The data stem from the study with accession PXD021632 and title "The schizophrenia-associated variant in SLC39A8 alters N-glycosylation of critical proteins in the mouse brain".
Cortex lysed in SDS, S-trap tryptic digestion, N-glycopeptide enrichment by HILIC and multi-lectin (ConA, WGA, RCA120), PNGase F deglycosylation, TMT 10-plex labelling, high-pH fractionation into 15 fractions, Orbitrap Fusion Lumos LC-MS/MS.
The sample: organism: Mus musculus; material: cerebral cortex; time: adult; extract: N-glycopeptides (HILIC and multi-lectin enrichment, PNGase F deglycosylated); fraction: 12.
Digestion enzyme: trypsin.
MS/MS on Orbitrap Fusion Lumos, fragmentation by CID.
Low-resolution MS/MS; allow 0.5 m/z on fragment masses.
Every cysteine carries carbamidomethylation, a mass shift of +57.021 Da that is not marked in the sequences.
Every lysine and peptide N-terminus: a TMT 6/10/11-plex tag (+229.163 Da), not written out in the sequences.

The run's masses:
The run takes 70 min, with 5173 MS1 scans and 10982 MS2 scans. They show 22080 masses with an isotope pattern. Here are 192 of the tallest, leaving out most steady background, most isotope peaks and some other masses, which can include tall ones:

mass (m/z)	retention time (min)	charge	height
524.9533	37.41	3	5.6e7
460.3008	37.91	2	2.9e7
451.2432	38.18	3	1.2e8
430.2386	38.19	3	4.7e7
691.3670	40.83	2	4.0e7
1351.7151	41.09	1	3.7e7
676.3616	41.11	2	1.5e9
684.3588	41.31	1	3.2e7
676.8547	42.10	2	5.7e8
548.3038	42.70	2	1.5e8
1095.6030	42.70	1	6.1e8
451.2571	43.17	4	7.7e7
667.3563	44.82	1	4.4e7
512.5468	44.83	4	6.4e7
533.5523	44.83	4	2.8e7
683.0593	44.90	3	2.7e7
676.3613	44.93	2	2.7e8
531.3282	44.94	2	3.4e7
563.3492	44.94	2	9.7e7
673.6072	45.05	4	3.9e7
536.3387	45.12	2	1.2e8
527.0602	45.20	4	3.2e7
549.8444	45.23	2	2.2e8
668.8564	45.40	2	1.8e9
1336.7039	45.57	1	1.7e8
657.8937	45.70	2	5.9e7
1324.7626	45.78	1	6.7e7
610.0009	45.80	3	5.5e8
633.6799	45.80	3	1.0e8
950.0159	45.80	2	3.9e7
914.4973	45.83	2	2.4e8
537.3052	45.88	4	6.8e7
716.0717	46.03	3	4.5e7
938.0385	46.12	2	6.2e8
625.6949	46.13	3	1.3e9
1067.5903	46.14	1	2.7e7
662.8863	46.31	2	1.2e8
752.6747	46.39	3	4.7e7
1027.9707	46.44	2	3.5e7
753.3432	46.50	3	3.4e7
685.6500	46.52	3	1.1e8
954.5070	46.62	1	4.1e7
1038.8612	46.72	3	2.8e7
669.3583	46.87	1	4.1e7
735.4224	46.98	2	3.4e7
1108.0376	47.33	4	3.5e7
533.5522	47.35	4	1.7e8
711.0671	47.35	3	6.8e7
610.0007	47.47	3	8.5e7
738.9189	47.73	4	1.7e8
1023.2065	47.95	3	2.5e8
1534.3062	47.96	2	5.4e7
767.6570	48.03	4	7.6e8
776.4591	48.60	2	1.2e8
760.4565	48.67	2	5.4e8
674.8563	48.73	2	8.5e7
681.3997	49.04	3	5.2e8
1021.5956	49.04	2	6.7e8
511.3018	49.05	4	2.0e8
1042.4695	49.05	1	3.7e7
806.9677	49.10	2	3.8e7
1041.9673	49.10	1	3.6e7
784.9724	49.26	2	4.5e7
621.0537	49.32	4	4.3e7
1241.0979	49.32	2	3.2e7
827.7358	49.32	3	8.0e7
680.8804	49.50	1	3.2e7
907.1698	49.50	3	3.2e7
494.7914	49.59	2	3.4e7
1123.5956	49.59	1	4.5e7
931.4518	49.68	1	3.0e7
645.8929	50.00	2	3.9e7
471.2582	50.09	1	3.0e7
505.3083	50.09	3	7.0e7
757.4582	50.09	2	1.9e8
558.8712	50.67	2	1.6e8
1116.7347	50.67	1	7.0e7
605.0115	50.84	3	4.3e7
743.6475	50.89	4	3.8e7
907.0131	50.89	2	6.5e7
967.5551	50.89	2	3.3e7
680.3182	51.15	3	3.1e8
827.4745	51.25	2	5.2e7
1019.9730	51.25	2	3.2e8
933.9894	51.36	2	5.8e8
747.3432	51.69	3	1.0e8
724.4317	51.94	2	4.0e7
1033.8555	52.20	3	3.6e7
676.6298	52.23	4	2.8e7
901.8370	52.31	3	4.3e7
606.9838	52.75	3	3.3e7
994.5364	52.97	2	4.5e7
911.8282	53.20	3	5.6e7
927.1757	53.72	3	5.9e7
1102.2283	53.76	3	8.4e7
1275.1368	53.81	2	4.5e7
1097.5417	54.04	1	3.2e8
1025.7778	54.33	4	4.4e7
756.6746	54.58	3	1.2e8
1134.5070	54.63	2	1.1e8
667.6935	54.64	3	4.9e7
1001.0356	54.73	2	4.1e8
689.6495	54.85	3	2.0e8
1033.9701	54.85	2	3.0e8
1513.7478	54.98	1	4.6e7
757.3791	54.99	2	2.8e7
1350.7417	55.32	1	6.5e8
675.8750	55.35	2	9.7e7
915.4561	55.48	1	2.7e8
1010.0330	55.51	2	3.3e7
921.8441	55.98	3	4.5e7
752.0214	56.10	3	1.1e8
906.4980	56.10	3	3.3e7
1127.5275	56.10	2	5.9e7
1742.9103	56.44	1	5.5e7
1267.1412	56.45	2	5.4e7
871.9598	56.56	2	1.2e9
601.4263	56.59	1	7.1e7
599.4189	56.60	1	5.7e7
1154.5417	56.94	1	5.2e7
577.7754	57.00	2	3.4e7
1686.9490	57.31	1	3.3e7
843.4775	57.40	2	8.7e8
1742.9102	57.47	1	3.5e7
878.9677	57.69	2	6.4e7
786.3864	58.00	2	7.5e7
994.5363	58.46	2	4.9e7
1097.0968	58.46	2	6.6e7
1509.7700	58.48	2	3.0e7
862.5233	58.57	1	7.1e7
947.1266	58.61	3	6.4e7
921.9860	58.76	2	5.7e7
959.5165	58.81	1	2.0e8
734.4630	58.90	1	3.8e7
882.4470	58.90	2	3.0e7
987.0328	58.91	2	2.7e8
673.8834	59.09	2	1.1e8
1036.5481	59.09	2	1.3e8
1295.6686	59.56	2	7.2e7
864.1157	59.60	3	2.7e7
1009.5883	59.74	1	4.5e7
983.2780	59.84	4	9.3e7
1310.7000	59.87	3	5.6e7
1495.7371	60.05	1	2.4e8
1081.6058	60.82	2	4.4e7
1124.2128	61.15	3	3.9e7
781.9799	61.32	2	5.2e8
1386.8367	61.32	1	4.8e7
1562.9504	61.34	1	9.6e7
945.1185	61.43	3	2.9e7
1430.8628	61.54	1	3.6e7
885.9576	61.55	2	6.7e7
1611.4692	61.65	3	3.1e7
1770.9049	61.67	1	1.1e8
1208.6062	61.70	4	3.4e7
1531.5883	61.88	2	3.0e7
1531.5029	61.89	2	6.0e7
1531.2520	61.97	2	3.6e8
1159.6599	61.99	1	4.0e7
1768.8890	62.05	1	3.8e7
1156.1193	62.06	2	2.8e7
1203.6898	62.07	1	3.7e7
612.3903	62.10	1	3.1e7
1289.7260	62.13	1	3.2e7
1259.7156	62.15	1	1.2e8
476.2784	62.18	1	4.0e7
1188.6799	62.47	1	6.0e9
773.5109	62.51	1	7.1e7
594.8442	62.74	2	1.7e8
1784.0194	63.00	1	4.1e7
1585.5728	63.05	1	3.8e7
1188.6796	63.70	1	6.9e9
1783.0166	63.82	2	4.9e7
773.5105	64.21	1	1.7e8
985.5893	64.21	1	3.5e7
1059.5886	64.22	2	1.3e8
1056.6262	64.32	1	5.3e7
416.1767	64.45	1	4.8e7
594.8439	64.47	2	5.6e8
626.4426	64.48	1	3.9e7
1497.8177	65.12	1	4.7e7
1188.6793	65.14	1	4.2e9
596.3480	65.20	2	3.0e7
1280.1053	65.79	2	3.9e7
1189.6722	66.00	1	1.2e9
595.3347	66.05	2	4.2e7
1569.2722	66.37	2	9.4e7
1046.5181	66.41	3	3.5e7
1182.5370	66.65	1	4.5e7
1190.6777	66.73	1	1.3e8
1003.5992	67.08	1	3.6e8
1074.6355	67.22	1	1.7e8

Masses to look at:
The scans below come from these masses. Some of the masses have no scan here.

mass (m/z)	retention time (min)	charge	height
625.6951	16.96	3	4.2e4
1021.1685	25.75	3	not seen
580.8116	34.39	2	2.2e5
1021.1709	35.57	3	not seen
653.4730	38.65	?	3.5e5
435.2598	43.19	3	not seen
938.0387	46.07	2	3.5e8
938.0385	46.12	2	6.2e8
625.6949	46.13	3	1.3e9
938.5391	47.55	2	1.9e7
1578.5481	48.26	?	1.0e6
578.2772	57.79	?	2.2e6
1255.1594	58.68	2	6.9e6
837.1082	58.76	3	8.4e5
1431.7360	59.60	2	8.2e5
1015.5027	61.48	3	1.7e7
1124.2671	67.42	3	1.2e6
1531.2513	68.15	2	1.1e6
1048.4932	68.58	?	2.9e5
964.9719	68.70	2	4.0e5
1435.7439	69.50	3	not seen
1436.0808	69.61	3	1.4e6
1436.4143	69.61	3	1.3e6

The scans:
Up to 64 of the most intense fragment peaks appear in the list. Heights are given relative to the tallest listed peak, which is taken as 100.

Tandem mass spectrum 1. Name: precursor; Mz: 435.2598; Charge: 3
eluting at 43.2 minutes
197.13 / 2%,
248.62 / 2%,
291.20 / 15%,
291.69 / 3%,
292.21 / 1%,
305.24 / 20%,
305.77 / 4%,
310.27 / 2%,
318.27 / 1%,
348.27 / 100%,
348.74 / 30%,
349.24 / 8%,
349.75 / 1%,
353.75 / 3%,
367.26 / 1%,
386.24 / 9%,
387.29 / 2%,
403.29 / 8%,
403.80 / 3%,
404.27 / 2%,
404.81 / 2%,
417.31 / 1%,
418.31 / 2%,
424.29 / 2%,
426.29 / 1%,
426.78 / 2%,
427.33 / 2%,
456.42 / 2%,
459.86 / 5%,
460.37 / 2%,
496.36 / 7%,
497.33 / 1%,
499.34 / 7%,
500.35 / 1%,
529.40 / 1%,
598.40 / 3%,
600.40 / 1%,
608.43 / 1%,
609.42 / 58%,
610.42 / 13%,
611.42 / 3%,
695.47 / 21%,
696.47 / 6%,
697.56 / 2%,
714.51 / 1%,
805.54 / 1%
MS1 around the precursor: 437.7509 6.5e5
Ions assigned:
| m/z | ion |
|---|---|
| 305.24 | b_3 2+ |
| 348.27 | y_6 2+ |
| 353.75 | b_4 2+ |
| 386.24 | y_3 |
| 387.29 | y_3 isotope |
| 403.29 | b_5 2+ |
| 459.86 | b_6 2+ |
| 496.36 | b_2 |
| 497.33 | b_2 isotope |
| 499.34 | y_4 |
| 500.35 | y_4 isotope |
| 598.40 | y_5 |
| 609.42 | b_3 |
| 610.42 | b_3 isotope |
| 695.47 | y_6 |
| 696.47 | y_6 isotope |
Shortlist:
1) HEIPVLPNR | 99%

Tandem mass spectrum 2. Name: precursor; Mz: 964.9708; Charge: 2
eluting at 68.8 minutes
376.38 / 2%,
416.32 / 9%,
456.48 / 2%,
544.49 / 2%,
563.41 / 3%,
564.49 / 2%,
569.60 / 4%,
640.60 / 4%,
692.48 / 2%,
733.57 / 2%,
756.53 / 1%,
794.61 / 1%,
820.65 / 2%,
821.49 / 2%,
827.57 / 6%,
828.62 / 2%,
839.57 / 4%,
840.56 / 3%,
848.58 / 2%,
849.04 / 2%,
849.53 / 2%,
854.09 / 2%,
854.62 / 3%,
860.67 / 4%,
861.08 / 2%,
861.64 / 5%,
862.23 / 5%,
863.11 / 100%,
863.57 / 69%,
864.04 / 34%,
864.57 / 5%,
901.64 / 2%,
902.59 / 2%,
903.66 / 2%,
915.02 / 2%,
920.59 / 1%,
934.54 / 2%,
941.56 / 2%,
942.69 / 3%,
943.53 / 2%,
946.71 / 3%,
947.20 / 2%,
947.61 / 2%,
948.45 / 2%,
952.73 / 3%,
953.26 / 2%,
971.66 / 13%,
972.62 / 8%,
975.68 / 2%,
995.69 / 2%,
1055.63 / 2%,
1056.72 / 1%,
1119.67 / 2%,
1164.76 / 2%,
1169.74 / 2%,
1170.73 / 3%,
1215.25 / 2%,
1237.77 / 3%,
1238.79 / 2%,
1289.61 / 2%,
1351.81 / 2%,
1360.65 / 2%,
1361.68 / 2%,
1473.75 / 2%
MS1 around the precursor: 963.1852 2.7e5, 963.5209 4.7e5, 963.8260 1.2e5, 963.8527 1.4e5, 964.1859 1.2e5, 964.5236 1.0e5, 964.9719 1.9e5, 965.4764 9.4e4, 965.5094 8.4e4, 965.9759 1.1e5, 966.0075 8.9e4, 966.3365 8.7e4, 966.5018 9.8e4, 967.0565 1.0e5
Ions assigned:
| m/z | ion |
|---|---|
| 456.48 | b_2 |
| 569.60 | b_3 |
| 640.60 | b_4 |
| 692.48 | y_5 |
| 839.57 | y_6 |
| 840.56 | y_6 isotope |
| 860.67 | b_6 |
| 975.68 | b_7 |
| 1237.77 | b_9 |
| 1238.79 | b_9 isotope |
| 1289.61 | y_10 |
| 1351.81 | b_10 |
| 1360.65 | y_11 |
| 1361.68 | y_11 isotope |
Shortlist:
1) LLLAGYDDFNCNVW | 90%

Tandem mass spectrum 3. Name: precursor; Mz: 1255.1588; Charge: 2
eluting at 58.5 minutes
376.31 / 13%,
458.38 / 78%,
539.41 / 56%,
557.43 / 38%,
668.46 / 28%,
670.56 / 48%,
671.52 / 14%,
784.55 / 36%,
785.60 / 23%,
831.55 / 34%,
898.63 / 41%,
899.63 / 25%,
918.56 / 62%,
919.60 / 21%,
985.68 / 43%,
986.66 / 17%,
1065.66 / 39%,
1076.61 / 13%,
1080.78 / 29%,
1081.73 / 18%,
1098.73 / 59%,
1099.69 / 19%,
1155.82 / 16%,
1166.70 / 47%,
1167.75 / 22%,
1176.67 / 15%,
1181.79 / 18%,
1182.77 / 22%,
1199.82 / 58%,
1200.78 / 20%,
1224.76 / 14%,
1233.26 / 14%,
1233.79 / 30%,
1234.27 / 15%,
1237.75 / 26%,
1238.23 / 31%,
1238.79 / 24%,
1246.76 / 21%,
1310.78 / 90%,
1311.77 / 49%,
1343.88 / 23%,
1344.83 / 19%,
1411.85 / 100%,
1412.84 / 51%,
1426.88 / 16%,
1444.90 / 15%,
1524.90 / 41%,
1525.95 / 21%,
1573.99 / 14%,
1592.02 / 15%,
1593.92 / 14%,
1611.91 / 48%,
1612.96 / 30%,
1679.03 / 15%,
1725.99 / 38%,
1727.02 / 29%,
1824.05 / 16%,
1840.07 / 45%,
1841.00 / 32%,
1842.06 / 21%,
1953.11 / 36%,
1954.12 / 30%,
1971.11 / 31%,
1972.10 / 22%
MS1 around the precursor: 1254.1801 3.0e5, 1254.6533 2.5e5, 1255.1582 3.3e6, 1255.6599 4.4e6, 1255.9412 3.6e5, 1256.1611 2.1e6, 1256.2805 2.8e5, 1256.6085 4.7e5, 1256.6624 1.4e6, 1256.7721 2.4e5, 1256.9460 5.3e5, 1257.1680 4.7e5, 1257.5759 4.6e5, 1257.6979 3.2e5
Ions assigned:
| m/z | ion |
|---|---|
| 376.31 | y_1 |
| 458.38 | b_2 |
| 539.41 | y_2 |
| 557.43 | b_3 |
| 668.46 | y_3 |
| 670.56 | b_4 |
| 671.52 | b_4 isotope |
| 784.55 | b_5 |
| 785.60 | b_5 isotope |
| 831.55 | y_4 |
| 898.63 | b_6 |
| 899.63 | b_6 isotope |
| 918.56 | y_5 |
| 919.60 | y_5 isotope |
| 985.68 | b_7 |
| 986.66 | b_7 isotope |
| 1065.66 | y_6 |
| 1080.78 | b_8-H2O |
| 1098.73 | b_8 |
| 1099.69 | b_8 isotope |
| 1166.70 | y_7 |
| 1167.75 | y_7 isotope |
| 1181.79 | b_9-H2O |
| 1182.77 | b_9-NH3 |
| 1199.82 | b_9 |
| 1200.78 | b_9 isotope |
| 1310.78 | y_9 |
| 1311.77 | y_9 isotope |
| 1343.88 | b_11 |
| 1344.83 | b_11 isotope |
| 1411.85 | y_10 |
| 1412.84 | y_10 isotope |
| 1426.88 | b_12-H2O |
| 1444.90 | b_12 |
| 1524.90 | y_11 |
| 1525.95 | y_11 isotope |
| 1573.99 | b_13-H2O |
| 1592.02 | b_13 |
| 1593.92 | y_12-H2O |
| 1611.91 | y_12 |
| 1612.96 | y_12 isotope |
| 1679.03 | b_14 |
| 1725.99 | y_13 |
| 1727.02 | y_13 isotope |
| 1824.05 | b_15-H2O |
| 1840.07 | y_14 |
| 1841.00 | y_14 isotope |
| 1842.06 | b_15 |
| 1953.11 | y_15 |
| 1971.11 | b_16 |
| 1972.10 | b_16 isotope |
Shortlist:
1) IDVLNNSLTGSTFSYEYK | 99%

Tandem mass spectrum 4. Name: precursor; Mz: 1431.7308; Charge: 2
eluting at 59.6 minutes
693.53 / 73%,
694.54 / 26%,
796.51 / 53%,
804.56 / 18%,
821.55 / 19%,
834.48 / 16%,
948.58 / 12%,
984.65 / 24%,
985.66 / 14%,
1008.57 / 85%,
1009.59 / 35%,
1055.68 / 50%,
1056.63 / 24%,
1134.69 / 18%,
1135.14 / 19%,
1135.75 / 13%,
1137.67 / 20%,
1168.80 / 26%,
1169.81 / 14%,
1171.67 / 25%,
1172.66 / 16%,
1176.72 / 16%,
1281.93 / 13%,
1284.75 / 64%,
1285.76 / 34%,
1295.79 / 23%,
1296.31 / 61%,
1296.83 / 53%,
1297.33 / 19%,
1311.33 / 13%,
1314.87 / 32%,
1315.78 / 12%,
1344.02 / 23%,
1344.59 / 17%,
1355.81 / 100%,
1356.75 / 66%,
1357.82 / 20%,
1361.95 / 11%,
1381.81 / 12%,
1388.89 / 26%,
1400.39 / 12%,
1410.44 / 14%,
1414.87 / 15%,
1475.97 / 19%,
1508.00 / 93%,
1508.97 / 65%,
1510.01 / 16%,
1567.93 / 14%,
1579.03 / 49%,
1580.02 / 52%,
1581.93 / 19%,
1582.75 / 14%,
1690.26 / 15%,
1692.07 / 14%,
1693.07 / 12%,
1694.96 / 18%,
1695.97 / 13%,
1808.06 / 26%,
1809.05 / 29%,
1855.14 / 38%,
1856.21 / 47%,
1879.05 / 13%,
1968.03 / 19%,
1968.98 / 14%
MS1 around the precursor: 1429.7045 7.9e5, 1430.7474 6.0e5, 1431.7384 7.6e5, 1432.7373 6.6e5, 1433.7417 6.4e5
Ions assigned:
| m/z | ion |
|---|---|
| 693.53 | y_4 |
| 694.54 | y_4 isotope |
| 796.51 | b_5 |
| 804.56 | y_5-NH3 |
| 821.55 | y_5 |
| 984.65 | y_6 |
| 1008.57 | b_7 |
| 1009.59 | b_7 isotope |
| 1055.68 | y_7 |
| 1056.63 | y_7 isotope |
| 1168.80 | y_8 |
| 1169.81 | y_8 isotope |
| 1171.67 | b_8 |
| 1172.66 | b_8 isotope |
| 1281.93 | y_9 |
| 1284.75 | b_9 |
| 1285.76 | b_9 isotope |
| 1355.81 | b_10 |
| 1356.75 | b_10 isotope |
| 1508.00 | y_11 |
| 1508.97 | y_11 isotope |
| 1579.03 | y_12 |
| 1580.02 | y_12 isotope |
| 1581.93 | b_12 |
| 1582.75 | b_12 isotope |
| 1692.07 | y_13 |
| 1693.07 | y_13 isotope |
| 1694.96 | b_13 |
| 1695.97 | b_13 isotope |
| 1808.06 | b_14 |
| 1809.05 | b_14 isotope |
| 1855.14 | y_14 |
| 1856.21 | y_14 isotope |
| 1879.05 | b_15 |
Shortlist:
1) TFCGTPDYIAPEIIAYQPYGK | 99%

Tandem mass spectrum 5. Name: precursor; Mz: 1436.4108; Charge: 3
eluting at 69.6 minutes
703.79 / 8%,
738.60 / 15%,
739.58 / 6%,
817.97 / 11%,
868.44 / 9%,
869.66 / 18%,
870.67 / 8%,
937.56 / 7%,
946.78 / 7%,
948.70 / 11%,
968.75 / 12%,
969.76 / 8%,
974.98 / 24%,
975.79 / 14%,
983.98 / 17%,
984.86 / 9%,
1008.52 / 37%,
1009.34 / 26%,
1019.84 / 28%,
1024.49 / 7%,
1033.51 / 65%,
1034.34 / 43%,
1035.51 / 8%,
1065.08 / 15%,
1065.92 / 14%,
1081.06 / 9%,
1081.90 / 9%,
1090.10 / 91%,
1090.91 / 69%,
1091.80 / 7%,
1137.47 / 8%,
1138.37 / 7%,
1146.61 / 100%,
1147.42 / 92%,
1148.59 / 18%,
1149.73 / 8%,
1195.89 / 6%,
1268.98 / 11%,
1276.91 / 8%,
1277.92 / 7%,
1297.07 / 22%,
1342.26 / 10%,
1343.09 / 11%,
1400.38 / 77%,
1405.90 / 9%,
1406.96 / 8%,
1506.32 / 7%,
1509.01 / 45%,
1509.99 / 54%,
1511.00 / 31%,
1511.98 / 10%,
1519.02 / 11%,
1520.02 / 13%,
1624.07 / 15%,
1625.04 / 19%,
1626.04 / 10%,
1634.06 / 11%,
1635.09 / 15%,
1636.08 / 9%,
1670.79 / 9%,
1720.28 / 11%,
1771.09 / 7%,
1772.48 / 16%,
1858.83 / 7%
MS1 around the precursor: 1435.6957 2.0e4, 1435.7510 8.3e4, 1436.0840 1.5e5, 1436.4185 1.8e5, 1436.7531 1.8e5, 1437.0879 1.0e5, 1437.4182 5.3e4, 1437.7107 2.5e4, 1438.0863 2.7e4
Ions assigned:
| m/z | ion |
|---|---|
| 738.60 | b_4 |
| 739.58 | b_4 isotope |
| 869.66 | y_5 |
| 870.67 | y_5 isotope |
| 948.70 | b_6 |
| 968.75 | y_6 |
| 969.76 | y_6 isotope |
| 1033.51 | b_17 2+ |
| 1081.90 | y_7 |
| 1090.10 | b_18 2+ |
| 1146.61 | b_19 2+ |
| 1195.89 | y_8 |
| 1268.98 | b_21 2+ |
| 1297.07 | y_9 |
| 1342.26 | b_22 2+ |
| 1509.01 | y_11 |
| 1520.02 | b_11 |
| 1624.07 | y_12 |
| 1635.09 | b_12 |
| 1636.08 | b_12 isotope |
| 1771.09 | y_13 |
Shortlist:
1) HLEEPLSLQ[Deamidated]ELDTSSGVLLPFFDPDTNIVYLCGK picked at isotope +1 | 75%
2) HLEEPLSLQ[Deamidated]ELDTSSGVLLPFFDPDTN[Deamidated]IVYLCGK | 10%

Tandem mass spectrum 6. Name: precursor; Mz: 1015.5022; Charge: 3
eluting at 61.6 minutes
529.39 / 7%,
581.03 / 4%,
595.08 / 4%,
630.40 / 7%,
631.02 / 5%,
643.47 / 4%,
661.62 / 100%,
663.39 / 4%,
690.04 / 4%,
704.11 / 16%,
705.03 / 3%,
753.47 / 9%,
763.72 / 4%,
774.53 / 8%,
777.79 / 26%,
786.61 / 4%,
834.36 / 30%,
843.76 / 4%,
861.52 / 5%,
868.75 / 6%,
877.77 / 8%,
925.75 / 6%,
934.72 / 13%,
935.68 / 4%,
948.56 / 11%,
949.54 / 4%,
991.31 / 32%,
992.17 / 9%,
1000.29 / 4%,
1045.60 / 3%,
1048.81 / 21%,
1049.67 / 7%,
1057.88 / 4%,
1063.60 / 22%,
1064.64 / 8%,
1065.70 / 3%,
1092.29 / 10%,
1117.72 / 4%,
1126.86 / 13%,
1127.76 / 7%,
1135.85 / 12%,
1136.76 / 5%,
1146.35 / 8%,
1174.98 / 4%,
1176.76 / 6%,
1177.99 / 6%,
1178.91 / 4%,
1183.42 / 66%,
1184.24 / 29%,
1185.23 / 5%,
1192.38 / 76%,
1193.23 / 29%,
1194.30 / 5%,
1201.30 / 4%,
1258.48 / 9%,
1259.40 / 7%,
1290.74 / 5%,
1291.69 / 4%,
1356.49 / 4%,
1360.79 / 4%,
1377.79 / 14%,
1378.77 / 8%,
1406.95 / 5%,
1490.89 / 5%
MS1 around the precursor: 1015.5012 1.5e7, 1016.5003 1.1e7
Ions assigned: no ion series assigned
Shortlist: unassigned

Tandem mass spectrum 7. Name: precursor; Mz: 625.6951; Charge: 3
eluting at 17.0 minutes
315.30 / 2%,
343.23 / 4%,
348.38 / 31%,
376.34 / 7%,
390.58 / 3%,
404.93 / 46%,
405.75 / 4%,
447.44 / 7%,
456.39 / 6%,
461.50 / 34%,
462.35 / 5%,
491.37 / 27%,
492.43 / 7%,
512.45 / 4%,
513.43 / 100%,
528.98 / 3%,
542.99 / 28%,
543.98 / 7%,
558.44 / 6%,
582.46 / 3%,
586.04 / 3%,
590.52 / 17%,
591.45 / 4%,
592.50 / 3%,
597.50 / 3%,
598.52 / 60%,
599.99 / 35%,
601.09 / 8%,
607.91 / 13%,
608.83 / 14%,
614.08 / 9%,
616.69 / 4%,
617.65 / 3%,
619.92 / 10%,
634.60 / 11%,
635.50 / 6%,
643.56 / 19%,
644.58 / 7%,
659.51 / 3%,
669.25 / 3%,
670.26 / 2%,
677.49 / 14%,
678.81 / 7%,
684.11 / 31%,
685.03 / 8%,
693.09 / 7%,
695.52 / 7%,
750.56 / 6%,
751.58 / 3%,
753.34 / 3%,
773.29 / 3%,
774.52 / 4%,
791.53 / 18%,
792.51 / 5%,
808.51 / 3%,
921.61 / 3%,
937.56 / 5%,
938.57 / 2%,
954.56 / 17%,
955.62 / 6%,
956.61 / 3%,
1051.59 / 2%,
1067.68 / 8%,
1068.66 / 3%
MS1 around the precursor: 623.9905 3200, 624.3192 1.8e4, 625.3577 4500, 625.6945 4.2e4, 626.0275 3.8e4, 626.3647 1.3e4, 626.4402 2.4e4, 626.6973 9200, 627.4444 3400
Ions assigned:
| m/z | ion |
|---|---|
| 348.38 | b_5 2+ |
| 376.34 | y_1 |
| 404.93 | b_6 2+ |
| 461.50 | b_7 2+ |
| 491.37 | y_2 |
| 492.43 | y_2 isotope |
| 542.99 | b_8 2+ |
| 558.44 | b_4 |
| 590.52 | y_3 |
| 591.45 | y_3 isotope |
| 599.99 | b_9 2+ |
| 619.92 | parent-H2O 3+ |
| 634.60 | b_10-H2O 2+ |
| 643.56 | b_10 2+ |
| 677.49 | y_4 |
| 684.11 | b_11-H2O 2+ |
| 693.09 | b_11 2+ |
| 695.52 | b_5 |
| 750.56 | b_12 2+ |
| 791.53 | y_5 |
| 792.51 | y_5 isotope |
| 808.51 | b_6 |
| 921.61 | b_7 |
| 954.56 | y_6 |
| 955.62 | y_6 isotope |
| 1067.68 | y_7 |
| 1068.66 | y_7 isotope |
Shortlist:
1) VGTAHIIYNSVDK | 99%

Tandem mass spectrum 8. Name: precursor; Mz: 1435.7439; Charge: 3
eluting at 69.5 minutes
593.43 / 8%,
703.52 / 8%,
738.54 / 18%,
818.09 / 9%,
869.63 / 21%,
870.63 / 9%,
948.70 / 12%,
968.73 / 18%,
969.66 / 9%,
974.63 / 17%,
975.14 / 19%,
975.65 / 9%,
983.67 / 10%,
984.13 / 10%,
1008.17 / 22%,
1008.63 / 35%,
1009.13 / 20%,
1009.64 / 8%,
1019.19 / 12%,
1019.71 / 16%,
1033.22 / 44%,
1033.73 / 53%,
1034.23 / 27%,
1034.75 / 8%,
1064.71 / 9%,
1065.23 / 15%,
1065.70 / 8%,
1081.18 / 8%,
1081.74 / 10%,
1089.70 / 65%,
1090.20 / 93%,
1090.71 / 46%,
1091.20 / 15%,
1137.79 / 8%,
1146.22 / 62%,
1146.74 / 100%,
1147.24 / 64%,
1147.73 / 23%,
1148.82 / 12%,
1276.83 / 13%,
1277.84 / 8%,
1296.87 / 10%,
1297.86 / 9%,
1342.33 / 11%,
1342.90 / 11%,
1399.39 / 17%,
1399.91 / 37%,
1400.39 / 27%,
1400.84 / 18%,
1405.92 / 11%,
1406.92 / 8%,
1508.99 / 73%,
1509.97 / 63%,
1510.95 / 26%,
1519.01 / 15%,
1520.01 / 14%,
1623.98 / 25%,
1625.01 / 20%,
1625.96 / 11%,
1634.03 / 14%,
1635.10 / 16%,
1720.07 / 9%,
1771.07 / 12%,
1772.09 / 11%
Ions assigned:
| m/z | ion |
|---|---|
| 593.43 | y_3 |
| 703.52 | b_10 2+ |
| 738.54 | b_4 |
| 869.63 | y_5 |
| 870.63 | y_5 isotope |
| 948.70 | b_6 |
| 968.73 | y_6 |
| 969.66 | y_6 isotope |
| 983.67 | b_16 2+ |
| 1008.17 | y_15 2+ |
| 1033.22 | b_17 2+ |
| 1064.71 | y_7-NH3 or y_16 2+ |
| 1081.74 | y_7 |
| 1089.70 | b_18 2+ |
| 1146.22 | b_19 2+ |
| 1276.83 | b_9 |
| 1277.84 | b_9 isotope |
| 1296.87 | y_9 |
| 1297.86 | y_9 isotope |
| 1399.39 | b_23 2+ |
| 1405.92 | b_10 |
| 1406.92 | b_10 isotope |
| 1508.99 | y_11 |
| 1509.97 | y_11 isotope |
| 1519.01 | b_11 |
| 1520.01 | b_11 isotope |
| 1623.98 | y_12 |
| 1625.01 | y_12 isotope |
| 1634.03 | b_12 |
| 1635.10 | b_12 isotope |
| 1771.07 | y_13 |
| 1772.09 | y_13 isotope |
Shortlist:
1) HLEEPLSLQELDTSSGVLLPFFDPDTNIVYLCGK | 99%

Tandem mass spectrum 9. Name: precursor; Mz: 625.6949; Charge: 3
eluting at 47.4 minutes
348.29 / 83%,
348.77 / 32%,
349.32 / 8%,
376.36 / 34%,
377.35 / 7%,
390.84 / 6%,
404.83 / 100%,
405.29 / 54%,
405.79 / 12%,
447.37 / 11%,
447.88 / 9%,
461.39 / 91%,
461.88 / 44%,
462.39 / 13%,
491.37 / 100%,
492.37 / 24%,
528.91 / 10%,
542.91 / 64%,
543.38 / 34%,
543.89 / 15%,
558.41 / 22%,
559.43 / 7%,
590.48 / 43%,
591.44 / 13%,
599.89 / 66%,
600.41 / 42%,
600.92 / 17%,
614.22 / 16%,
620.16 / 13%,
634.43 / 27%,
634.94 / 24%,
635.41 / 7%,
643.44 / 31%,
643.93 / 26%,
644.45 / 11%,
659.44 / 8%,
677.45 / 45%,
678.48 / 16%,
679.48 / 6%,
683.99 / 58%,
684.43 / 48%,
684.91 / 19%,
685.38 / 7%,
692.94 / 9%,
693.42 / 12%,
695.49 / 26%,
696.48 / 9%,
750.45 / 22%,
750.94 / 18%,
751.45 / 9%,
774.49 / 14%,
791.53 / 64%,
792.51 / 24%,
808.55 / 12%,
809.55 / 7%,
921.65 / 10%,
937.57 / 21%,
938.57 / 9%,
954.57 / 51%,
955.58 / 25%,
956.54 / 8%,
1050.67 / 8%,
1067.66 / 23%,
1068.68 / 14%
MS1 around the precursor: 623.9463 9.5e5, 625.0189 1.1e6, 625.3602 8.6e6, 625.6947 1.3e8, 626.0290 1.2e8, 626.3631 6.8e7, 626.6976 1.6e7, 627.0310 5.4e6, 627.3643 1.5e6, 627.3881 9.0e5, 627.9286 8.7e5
Same precursor as scan 7, but 30 min later. Recurring here: that scan's b_12 2+, y_1, y_2, y_3, y_4, y_5, y_6 and y_7.
Ions assigned:
| m/z | ion |
|---|---|
| 348.29 | b_5 2+ |
| 376.36 | y_1 |
| 377.35 | y_1 isotope |
| 404.83 | b_6 2+ |
| 461.39 | b_7 2+ |
| 491.37 | y_2 |
| 492.37 | y_2 isotope |
| 542.91 | b_8 2+ |
| 558.41 | b_4 |
| 559.43 | b_4 isotope |
| 590.48 | y_3 |
| 591.44 | y_3 isotope |
| 599.89 | b_9 2+ |
| 634.43 | b_10-H2O 2+ |
| 643.44 | b_10 2+ |
| 677.45 | y_4 |
| 678.48 | y_4 isotope |
| 683.99 | b_11-H2O 2+ |
| 692.94 | b_11 2+ |
| 695.49 | b_5 |
| 696.48 | b_5 isotope |
| 750.45 | b_12 2+ |
| 791.53 | y_5 |
| 792.51 | y_5 isotope |
| 808.55 | b_6 |
| 809.55 | b_6 isotope |
| 921.65 | b_7 |
| 937.57 | y_6-NH3 |
| 938.57 | y_6-NH3 isotope |
| 954.57 | y_6 |
| 955.58 | y_6 isotope |
| 1050.67 | y_7-NH3 |
| 1067.66 | y_7 |
| 1068.68 | y_7 isotope |
Shortlist:
1) VGTAHIIYNSVDK | 99%

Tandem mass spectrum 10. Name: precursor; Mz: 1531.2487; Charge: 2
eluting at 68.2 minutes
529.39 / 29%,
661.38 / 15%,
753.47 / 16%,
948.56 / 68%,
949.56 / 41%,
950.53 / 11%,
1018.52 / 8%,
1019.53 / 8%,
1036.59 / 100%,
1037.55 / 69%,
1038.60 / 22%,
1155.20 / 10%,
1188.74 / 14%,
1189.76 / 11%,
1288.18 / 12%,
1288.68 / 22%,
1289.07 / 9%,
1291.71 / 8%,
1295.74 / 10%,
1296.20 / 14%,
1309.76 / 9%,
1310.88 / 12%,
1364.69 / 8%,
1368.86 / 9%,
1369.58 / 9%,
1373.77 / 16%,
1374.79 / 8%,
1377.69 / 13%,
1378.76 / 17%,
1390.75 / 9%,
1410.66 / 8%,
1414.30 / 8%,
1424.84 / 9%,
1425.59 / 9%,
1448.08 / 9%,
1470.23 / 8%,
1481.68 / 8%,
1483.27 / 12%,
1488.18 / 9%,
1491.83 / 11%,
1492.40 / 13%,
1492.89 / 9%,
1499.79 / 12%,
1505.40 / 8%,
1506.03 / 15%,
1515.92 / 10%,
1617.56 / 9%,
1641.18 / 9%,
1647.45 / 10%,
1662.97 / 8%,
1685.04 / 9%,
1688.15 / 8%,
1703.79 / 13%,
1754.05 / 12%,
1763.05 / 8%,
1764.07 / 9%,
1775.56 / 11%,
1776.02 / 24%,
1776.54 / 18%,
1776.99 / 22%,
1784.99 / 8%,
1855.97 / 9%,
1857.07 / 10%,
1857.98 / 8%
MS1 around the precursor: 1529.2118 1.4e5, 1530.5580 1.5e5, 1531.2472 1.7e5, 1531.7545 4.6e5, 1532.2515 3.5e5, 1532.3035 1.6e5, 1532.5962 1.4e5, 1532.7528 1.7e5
Ions assigned:
| m/z | ion |
|---|---|
| 529.39 | b_3 |
| 661.38 | y_7 |
| 753.47 | b_5 |
| 948.56 | y_10 |
| 949.56 | y_10 isotope |
| 1018.52 | b_8-H2O |
| 1036.59 | b_8 |
| 1037.55 | b_8 isotope |
| 1155.20 | y_23 2+ |
| 1188.74 | b_10-H2O |
| 1189.76 | b_10-H2O isotope |
| 1377.69 | y_14 |
| 1424.84 | b_12 |
| 1685.04 | b_14 |
| 1754.05 | b_15-H2O |
| 1784.99 | y_17 |
| 1855.97 | y_18 |
| 1857.07 | y_18 isotope |
Shortlist:
1) SPDSHPADGIAFFISNIDSSIPSGSTGR | 90%

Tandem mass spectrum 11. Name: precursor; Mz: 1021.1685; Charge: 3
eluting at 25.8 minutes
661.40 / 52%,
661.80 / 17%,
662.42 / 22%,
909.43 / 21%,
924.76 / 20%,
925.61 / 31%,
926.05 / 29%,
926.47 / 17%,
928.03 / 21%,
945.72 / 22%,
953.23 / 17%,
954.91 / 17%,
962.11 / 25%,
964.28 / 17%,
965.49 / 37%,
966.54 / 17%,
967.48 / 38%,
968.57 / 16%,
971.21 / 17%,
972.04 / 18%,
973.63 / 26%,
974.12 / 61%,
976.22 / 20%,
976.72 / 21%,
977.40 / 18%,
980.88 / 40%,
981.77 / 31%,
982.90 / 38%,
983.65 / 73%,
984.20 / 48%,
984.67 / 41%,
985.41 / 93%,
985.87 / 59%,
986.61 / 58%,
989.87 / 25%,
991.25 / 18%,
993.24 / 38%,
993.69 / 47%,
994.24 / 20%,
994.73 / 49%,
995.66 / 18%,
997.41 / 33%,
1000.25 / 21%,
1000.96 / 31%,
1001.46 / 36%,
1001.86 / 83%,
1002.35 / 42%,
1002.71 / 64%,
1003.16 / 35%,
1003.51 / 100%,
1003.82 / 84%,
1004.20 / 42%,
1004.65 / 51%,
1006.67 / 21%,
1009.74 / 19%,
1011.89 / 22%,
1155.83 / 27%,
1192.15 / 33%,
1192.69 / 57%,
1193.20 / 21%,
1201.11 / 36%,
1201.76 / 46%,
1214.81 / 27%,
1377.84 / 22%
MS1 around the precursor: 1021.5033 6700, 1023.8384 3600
Ions assigned:
| m/z | ion |
|---|---|
| 661.40 | y_7 |
| 985.41 | y_19 2+ |
| 991.25 | b_17-H2O 2+ |
| 1000.25 | b_17 2+ |
| 1201.11 | b_21 2+ |
| 1377.84 | y_14 |
Shortlist:
1) SPDSHPADGIAFFISNIDSSIPSGSTGR | 45%

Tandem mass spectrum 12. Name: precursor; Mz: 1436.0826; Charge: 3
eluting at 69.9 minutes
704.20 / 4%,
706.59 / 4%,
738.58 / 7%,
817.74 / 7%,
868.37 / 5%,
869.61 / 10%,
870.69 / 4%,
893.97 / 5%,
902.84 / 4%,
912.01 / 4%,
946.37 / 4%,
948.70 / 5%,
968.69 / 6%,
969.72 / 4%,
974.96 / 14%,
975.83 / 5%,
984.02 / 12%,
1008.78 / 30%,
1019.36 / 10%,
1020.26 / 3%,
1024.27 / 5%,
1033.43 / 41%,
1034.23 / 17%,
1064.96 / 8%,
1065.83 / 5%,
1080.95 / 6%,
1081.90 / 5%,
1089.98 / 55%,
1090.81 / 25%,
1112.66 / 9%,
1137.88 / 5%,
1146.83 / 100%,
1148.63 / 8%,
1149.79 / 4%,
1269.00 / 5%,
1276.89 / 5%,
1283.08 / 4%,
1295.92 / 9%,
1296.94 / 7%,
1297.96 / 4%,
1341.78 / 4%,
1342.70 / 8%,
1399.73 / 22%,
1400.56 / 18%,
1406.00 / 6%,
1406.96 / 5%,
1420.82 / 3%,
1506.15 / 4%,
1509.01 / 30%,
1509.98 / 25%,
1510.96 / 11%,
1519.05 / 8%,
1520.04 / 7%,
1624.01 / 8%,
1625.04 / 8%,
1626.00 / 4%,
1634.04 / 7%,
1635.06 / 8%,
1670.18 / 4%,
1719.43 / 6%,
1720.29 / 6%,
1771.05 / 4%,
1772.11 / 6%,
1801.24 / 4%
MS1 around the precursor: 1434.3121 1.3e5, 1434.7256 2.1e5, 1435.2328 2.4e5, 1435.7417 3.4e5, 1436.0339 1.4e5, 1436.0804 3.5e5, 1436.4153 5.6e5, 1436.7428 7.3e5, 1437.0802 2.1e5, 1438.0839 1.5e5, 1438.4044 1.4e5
Compared with scan 8, this peptide measures about 1.02 Da heavier. The peaks in common include that scan's b_17 2+, b_18 2+, b_23 2+, y_5, y_6, y_11, y_12 and y_13.
Ions assigned:
| m/z | ion |
|---|---|
| 704.20 | b_10 2+ |
| 706.59 | y_4 |
| 738.58 | b_4 |
| 869.61 | y_5 |
| 870.69 | y_5 isotope |
| 948.70 | b_6 |
| 968.69 | y_6 |
| 969.72 | y_6 isotope |
| 984.02 | b_16 2+ |
| 1033.43 | b_17 2+ |
| 1064.96 | y_16 2+ |
| 1089.98 | b_18 2+ |
| 1146.83 | b_19 2+ |
| 1148.63 | b_8 |
| 1149.79 | b_8 isotope |
| 1269.00 | b_21 2+ |
| 1399.73 | b_23 2+ |
| 1506.15 | b_25 2+ |
| 1509.01 | y_11 |
| 1509.98 | y_11 isotope |
| 1624.01 | y_12 |
| 1625.04 | y_12 isotope |
| 1635.06 | b_12 |
| 1670.18 | b_28 2+ |
| 1771.05 | y_13 |
| 1801.24 | b_30 2+ |
Shortlist:
1) HLEEPLSLQ[Deamidated]ELDTSSGVLLPFFDPDTNIVYLCGK | 80%

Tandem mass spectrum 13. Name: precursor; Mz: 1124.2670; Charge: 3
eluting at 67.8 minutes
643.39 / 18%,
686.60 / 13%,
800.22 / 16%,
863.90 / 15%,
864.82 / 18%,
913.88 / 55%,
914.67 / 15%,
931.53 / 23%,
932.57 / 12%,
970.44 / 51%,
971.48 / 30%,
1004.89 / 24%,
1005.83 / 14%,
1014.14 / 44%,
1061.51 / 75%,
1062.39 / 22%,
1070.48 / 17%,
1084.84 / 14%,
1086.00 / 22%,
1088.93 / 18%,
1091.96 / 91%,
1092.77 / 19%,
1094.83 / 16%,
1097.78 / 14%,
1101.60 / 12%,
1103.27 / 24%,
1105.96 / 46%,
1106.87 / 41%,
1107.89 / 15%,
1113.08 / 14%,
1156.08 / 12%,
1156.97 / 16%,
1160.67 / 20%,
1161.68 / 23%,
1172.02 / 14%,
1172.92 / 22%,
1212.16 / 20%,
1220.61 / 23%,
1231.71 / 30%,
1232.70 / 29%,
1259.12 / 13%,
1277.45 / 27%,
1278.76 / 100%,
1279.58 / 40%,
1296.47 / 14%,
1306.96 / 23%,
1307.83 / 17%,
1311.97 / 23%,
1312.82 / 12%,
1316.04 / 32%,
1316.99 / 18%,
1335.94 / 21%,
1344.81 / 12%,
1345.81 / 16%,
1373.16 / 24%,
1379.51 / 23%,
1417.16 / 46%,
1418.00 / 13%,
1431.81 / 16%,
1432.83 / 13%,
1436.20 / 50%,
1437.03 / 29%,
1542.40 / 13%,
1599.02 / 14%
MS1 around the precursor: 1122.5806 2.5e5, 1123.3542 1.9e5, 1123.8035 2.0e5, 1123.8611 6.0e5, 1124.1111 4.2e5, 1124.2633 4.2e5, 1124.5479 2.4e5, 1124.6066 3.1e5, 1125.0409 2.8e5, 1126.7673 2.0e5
Ions assigned:
| m/z | ion |
|---|---|
| 686.60 | b_8 2+ |
| 864.82 | b_11 2+ |
| 913.88 | b_12 2+ |
| 931.53 | y_8 |
| 932.57 | y_8 isotope |
| 970.44 | b_13 2+ |
| 1014.14 | b_14 2+ |
| 1070.48 | b_15 2+ |
| 1105.96 | b_16 2+ |
| 1156.97 | b_17 2+ |
| 1160.67 | y_10 |
| 1220.61 | b_18 2+ |
| 1231.71 | y_11 |
| 1232.70 | y_11 isotope |
| 1379.51 | b_21 2+ |
| 1431.81 | y_13 |
| 1432.83 | y_13 isotope |
| 1436.20 | b_22 2+ |
| 1542.40 | b_24 2+ |
| 1599.02 | b_25 2+ |
Shortlist:
1) KPSETQELVQ[Deamidated]QVLSLATQDSDNPDLR | 25%
2) KPSETQ[Deamidated]ELVQQVLSLATQDSDNPDLR | 20%
3) KPSETQELVQQ[Deamidated]VLSLATQDSDNPDLR | 15%
4) KPSETQELVQQVLSLATQDSDNPDLR picked at isotope +1 | 15%

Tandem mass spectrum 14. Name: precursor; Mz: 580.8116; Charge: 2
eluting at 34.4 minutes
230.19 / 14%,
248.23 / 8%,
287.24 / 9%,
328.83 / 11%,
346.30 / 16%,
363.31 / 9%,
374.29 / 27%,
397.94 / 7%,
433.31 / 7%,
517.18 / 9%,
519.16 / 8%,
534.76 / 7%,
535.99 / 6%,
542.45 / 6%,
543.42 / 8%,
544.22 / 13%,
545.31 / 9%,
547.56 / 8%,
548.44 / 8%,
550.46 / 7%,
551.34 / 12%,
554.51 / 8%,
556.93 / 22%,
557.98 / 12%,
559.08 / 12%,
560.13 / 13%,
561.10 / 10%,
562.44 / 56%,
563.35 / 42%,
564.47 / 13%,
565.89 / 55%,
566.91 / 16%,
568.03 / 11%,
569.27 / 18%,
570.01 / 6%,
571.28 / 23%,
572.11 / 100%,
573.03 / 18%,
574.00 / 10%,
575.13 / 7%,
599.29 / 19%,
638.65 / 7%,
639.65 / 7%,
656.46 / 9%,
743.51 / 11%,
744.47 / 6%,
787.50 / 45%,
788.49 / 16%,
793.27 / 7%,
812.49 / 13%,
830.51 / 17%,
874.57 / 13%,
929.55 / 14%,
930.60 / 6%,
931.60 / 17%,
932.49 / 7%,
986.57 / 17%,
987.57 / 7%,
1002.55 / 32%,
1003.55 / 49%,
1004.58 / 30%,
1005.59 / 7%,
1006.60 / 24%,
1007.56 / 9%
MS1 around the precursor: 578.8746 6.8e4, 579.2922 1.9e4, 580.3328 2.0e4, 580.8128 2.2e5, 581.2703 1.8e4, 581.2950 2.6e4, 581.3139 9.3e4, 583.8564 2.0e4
Ions assigned:
| m/z | ion |
|---|---|
| 287.24 | b_1 |
| 346.30 | a_2 |
| 374.29 | b_2 |
| 562.44 | y_6 |
| 572.11 | parent-H2O 2+ |
| 599.29 | b_4 |
| 656.46 | b_5 |
| 743.51 | b_6 |
| 744.47 | b_6 isotope |
| 787.50 | y_8 |
| 788.49 | y_8 isotope |
| 812.49 | b_7-H2O |
| 830.51 | b_7 |
| 874.57 | y_9 |
| 929.55 | b_8 |
| 930.60 | b_8 isotope |
| 986.57 | b_9 |
| 987.57 | b_9 isotope |
Shortlist:
1) GSPQGSSVGR | 99%

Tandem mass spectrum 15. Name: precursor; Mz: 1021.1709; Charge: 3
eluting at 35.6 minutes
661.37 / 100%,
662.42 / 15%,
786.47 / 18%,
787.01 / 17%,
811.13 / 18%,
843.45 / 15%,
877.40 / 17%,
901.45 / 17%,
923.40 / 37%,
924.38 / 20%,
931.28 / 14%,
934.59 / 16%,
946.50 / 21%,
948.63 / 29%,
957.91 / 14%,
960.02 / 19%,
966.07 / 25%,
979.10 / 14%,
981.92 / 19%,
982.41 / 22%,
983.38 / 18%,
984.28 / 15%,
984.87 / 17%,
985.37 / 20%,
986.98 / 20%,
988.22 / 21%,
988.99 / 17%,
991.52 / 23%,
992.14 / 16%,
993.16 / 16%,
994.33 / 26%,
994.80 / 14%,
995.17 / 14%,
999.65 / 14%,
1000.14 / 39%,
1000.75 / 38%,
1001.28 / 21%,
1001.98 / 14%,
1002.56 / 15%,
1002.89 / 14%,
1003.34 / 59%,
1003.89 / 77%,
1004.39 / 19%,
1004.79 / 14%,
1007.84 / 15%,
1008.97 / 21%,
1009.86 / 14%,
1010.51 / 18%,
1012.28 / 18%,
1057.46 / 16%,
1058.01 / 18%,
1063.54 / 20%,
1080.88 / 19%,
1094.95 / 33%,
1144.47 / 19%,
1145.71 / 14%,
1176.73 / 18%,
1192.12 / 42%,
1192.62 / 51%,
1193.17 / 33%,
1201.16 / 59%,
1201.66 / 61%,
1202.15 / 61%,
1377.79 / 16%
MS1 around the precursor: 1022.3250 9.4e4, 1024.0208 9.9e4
The same neutral mass as scan 10, at another charge, but 33 min earlier. Recurring here: that scan's y_7, y_10 and y_14.
Ions assigned:
| m/z | ion |
|---|---|
| 661.37 | y_7 |
| 662.42 | y_7 isotope |
| 786.47 | b_13 2+ |
| 948.63 | y_10 |
| 985.37 | y_19 2+ |
| 1000.14 | b_17 2+ |
| 1063.54 | y_11 |
| 1176.73 | y_12 |
| 1192.12 | b_21-H2O 2+ |
| 1201.16 | b_21 2+ |
| 1377.79 | y_14 |
Shortlist:
1) SPDSHPADGIAFFISNIDSSIPSGSTGR | 90%

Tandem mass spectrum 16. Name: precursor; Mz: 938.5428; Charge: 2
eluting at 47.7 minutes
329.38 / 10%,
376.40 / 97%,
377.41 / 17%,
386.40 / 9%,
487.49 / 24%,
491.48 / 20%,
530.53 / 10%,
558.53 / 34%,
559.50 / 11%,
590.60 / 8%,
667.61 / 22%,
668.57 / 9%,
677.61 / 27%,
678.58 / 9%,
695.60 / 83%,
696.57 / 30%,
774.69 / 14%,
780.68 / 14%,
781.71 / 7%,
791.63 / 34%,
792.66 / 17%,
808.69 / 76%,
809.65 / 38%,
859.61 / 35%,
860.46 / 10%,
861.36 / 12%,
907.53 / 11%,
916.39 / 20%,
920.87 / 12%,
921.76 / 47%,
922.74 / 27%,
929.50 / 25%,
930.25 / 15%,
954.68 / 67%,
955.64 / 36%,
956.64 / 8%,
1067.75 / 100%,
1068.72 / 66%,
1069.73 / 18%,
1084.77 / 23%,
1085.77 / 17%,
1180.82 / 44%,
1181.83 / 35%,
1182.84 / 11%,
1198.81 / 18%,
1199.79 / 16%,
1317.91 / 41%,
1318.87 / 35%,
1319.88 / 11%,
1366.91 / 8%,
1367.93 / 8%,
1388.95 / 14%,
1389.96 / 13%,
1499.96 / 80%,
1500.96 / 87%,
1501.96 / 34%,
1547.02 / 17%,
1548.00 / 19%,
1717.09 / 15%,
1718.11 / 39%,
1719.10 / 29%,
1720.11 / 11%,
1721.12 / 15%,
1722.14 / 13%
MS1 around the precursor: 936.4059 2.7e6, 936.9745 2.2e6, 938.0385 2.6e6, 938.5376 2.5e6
Ions assigned:
| m/z | ion |
|---|---|
| 329.38 | b_1 |
| 376.40 | y_1 |
| 377.41 | y_1 isotope |
| 386.40 | b_2 |
| 487.49 | b_3 |
| 491.48 | y_2 |
| 530.53 | a_4 |
| 558.53 | b_4 |
| 559.50 | b_4 isotope |
| 590.60 | y_3 |
| 667.61 | a_5 |
| 677.61 | y_4 or b_5-H2O |
| 695.60 | b_5 |
| 696.57 | b_5 isotope |
| 780.68 | a_6 |
| 791.63 | y_5 |
| 792.66 | y_5 isotope |
| 808.69 | b_6 |
| 809.65 | b_6 isotope |
| 921.76 | b_7 |
| 922.74 | b_7 isotope |
| 929.50 | parent-H2O 2+ |
| 954.68 | y_6 |
| 955.64 | y_6 isotope |
| 1067.75 | y_7 |
| 1068.72 | y_7 isotope |
| 1084.77 | b_8 |
| 1085.77 | b_8 isotope |
| 1180.82 | y_8 |
| 1181.83 | y_8 isotope |
| 1198.81 | b_9 |
| 1199.79 | b_9 isotope |
| 1317.91 | y_9 |
| 1318.87 | y_9 isotope |
| 1366.91 | b_11-H2O |
| 1388.95 | y_10 |
| 1389.96 | y_10 isotope |
| 1499.96 | b_12 |
| 1500.96 | b_12 isotope |
| 1547.02 | y_12 |
| 1548.00 | y_12 isotope |
Shortlist:
1) VGTAHIIYNSVDK picked at isotope +1 | 99%

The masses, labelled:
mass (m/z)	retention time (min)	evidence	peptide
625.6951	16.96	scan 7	VGTAHIIYNSVDK
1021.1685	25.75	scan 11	SPDSHPADGIAFFISNIDSSIPSGSTGR (only a guess)
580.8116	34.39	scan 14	GSPQGSSVGR
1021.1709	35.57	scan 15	SPDSHPADGIAFFISNIDSSIPSGSTGR
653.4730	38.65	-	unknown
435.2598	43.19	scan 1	HEIPVLPNR
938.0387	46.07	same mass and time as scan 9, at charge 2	VGTAHIIYNSVDK
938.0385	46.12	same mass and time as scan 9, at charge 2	VGTAHIIYNSVDK
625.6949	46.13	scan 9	VGTAHIIYNSVDK
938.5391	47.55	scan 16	VGTAHIIYNSVDK picked at isotope +1
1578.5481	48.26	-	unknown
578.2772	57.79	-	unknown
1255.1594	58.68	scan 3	IDVLNNSLTGSTFSYEYK
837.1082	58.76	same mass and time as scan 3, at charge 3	IDVLNNSLTGSTFSYEYK
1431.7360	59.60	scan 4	TFCGTPDYIAPEIIAYQPYGK
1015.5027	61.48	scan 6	unknown
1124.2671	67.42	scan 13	KPSETQELVQ[Deamidated]QVLSLATQDSDNPDLR (only a guess)
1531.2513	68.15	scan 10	SPDSHPADGIAFFISNIDSSIPSGSTGR
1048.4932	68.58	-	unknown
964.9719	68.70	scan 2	LLLAGYDDFNCNVW
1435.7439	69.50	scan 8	HLEEPLSLQELDTSSGVLLPFFDPDTNIVYLCGK
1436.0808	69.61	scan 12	HLEEPLSLQ[Deamidated]ELDTSSGVLLPFFDPDTNIVYLCGK (uncertain)
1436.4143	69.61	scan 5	HLEEPLSLQ[Deamidated]ELDTSSGVLLPFFDPDTNIVYLCGK picked at isotope +1 (uncertain)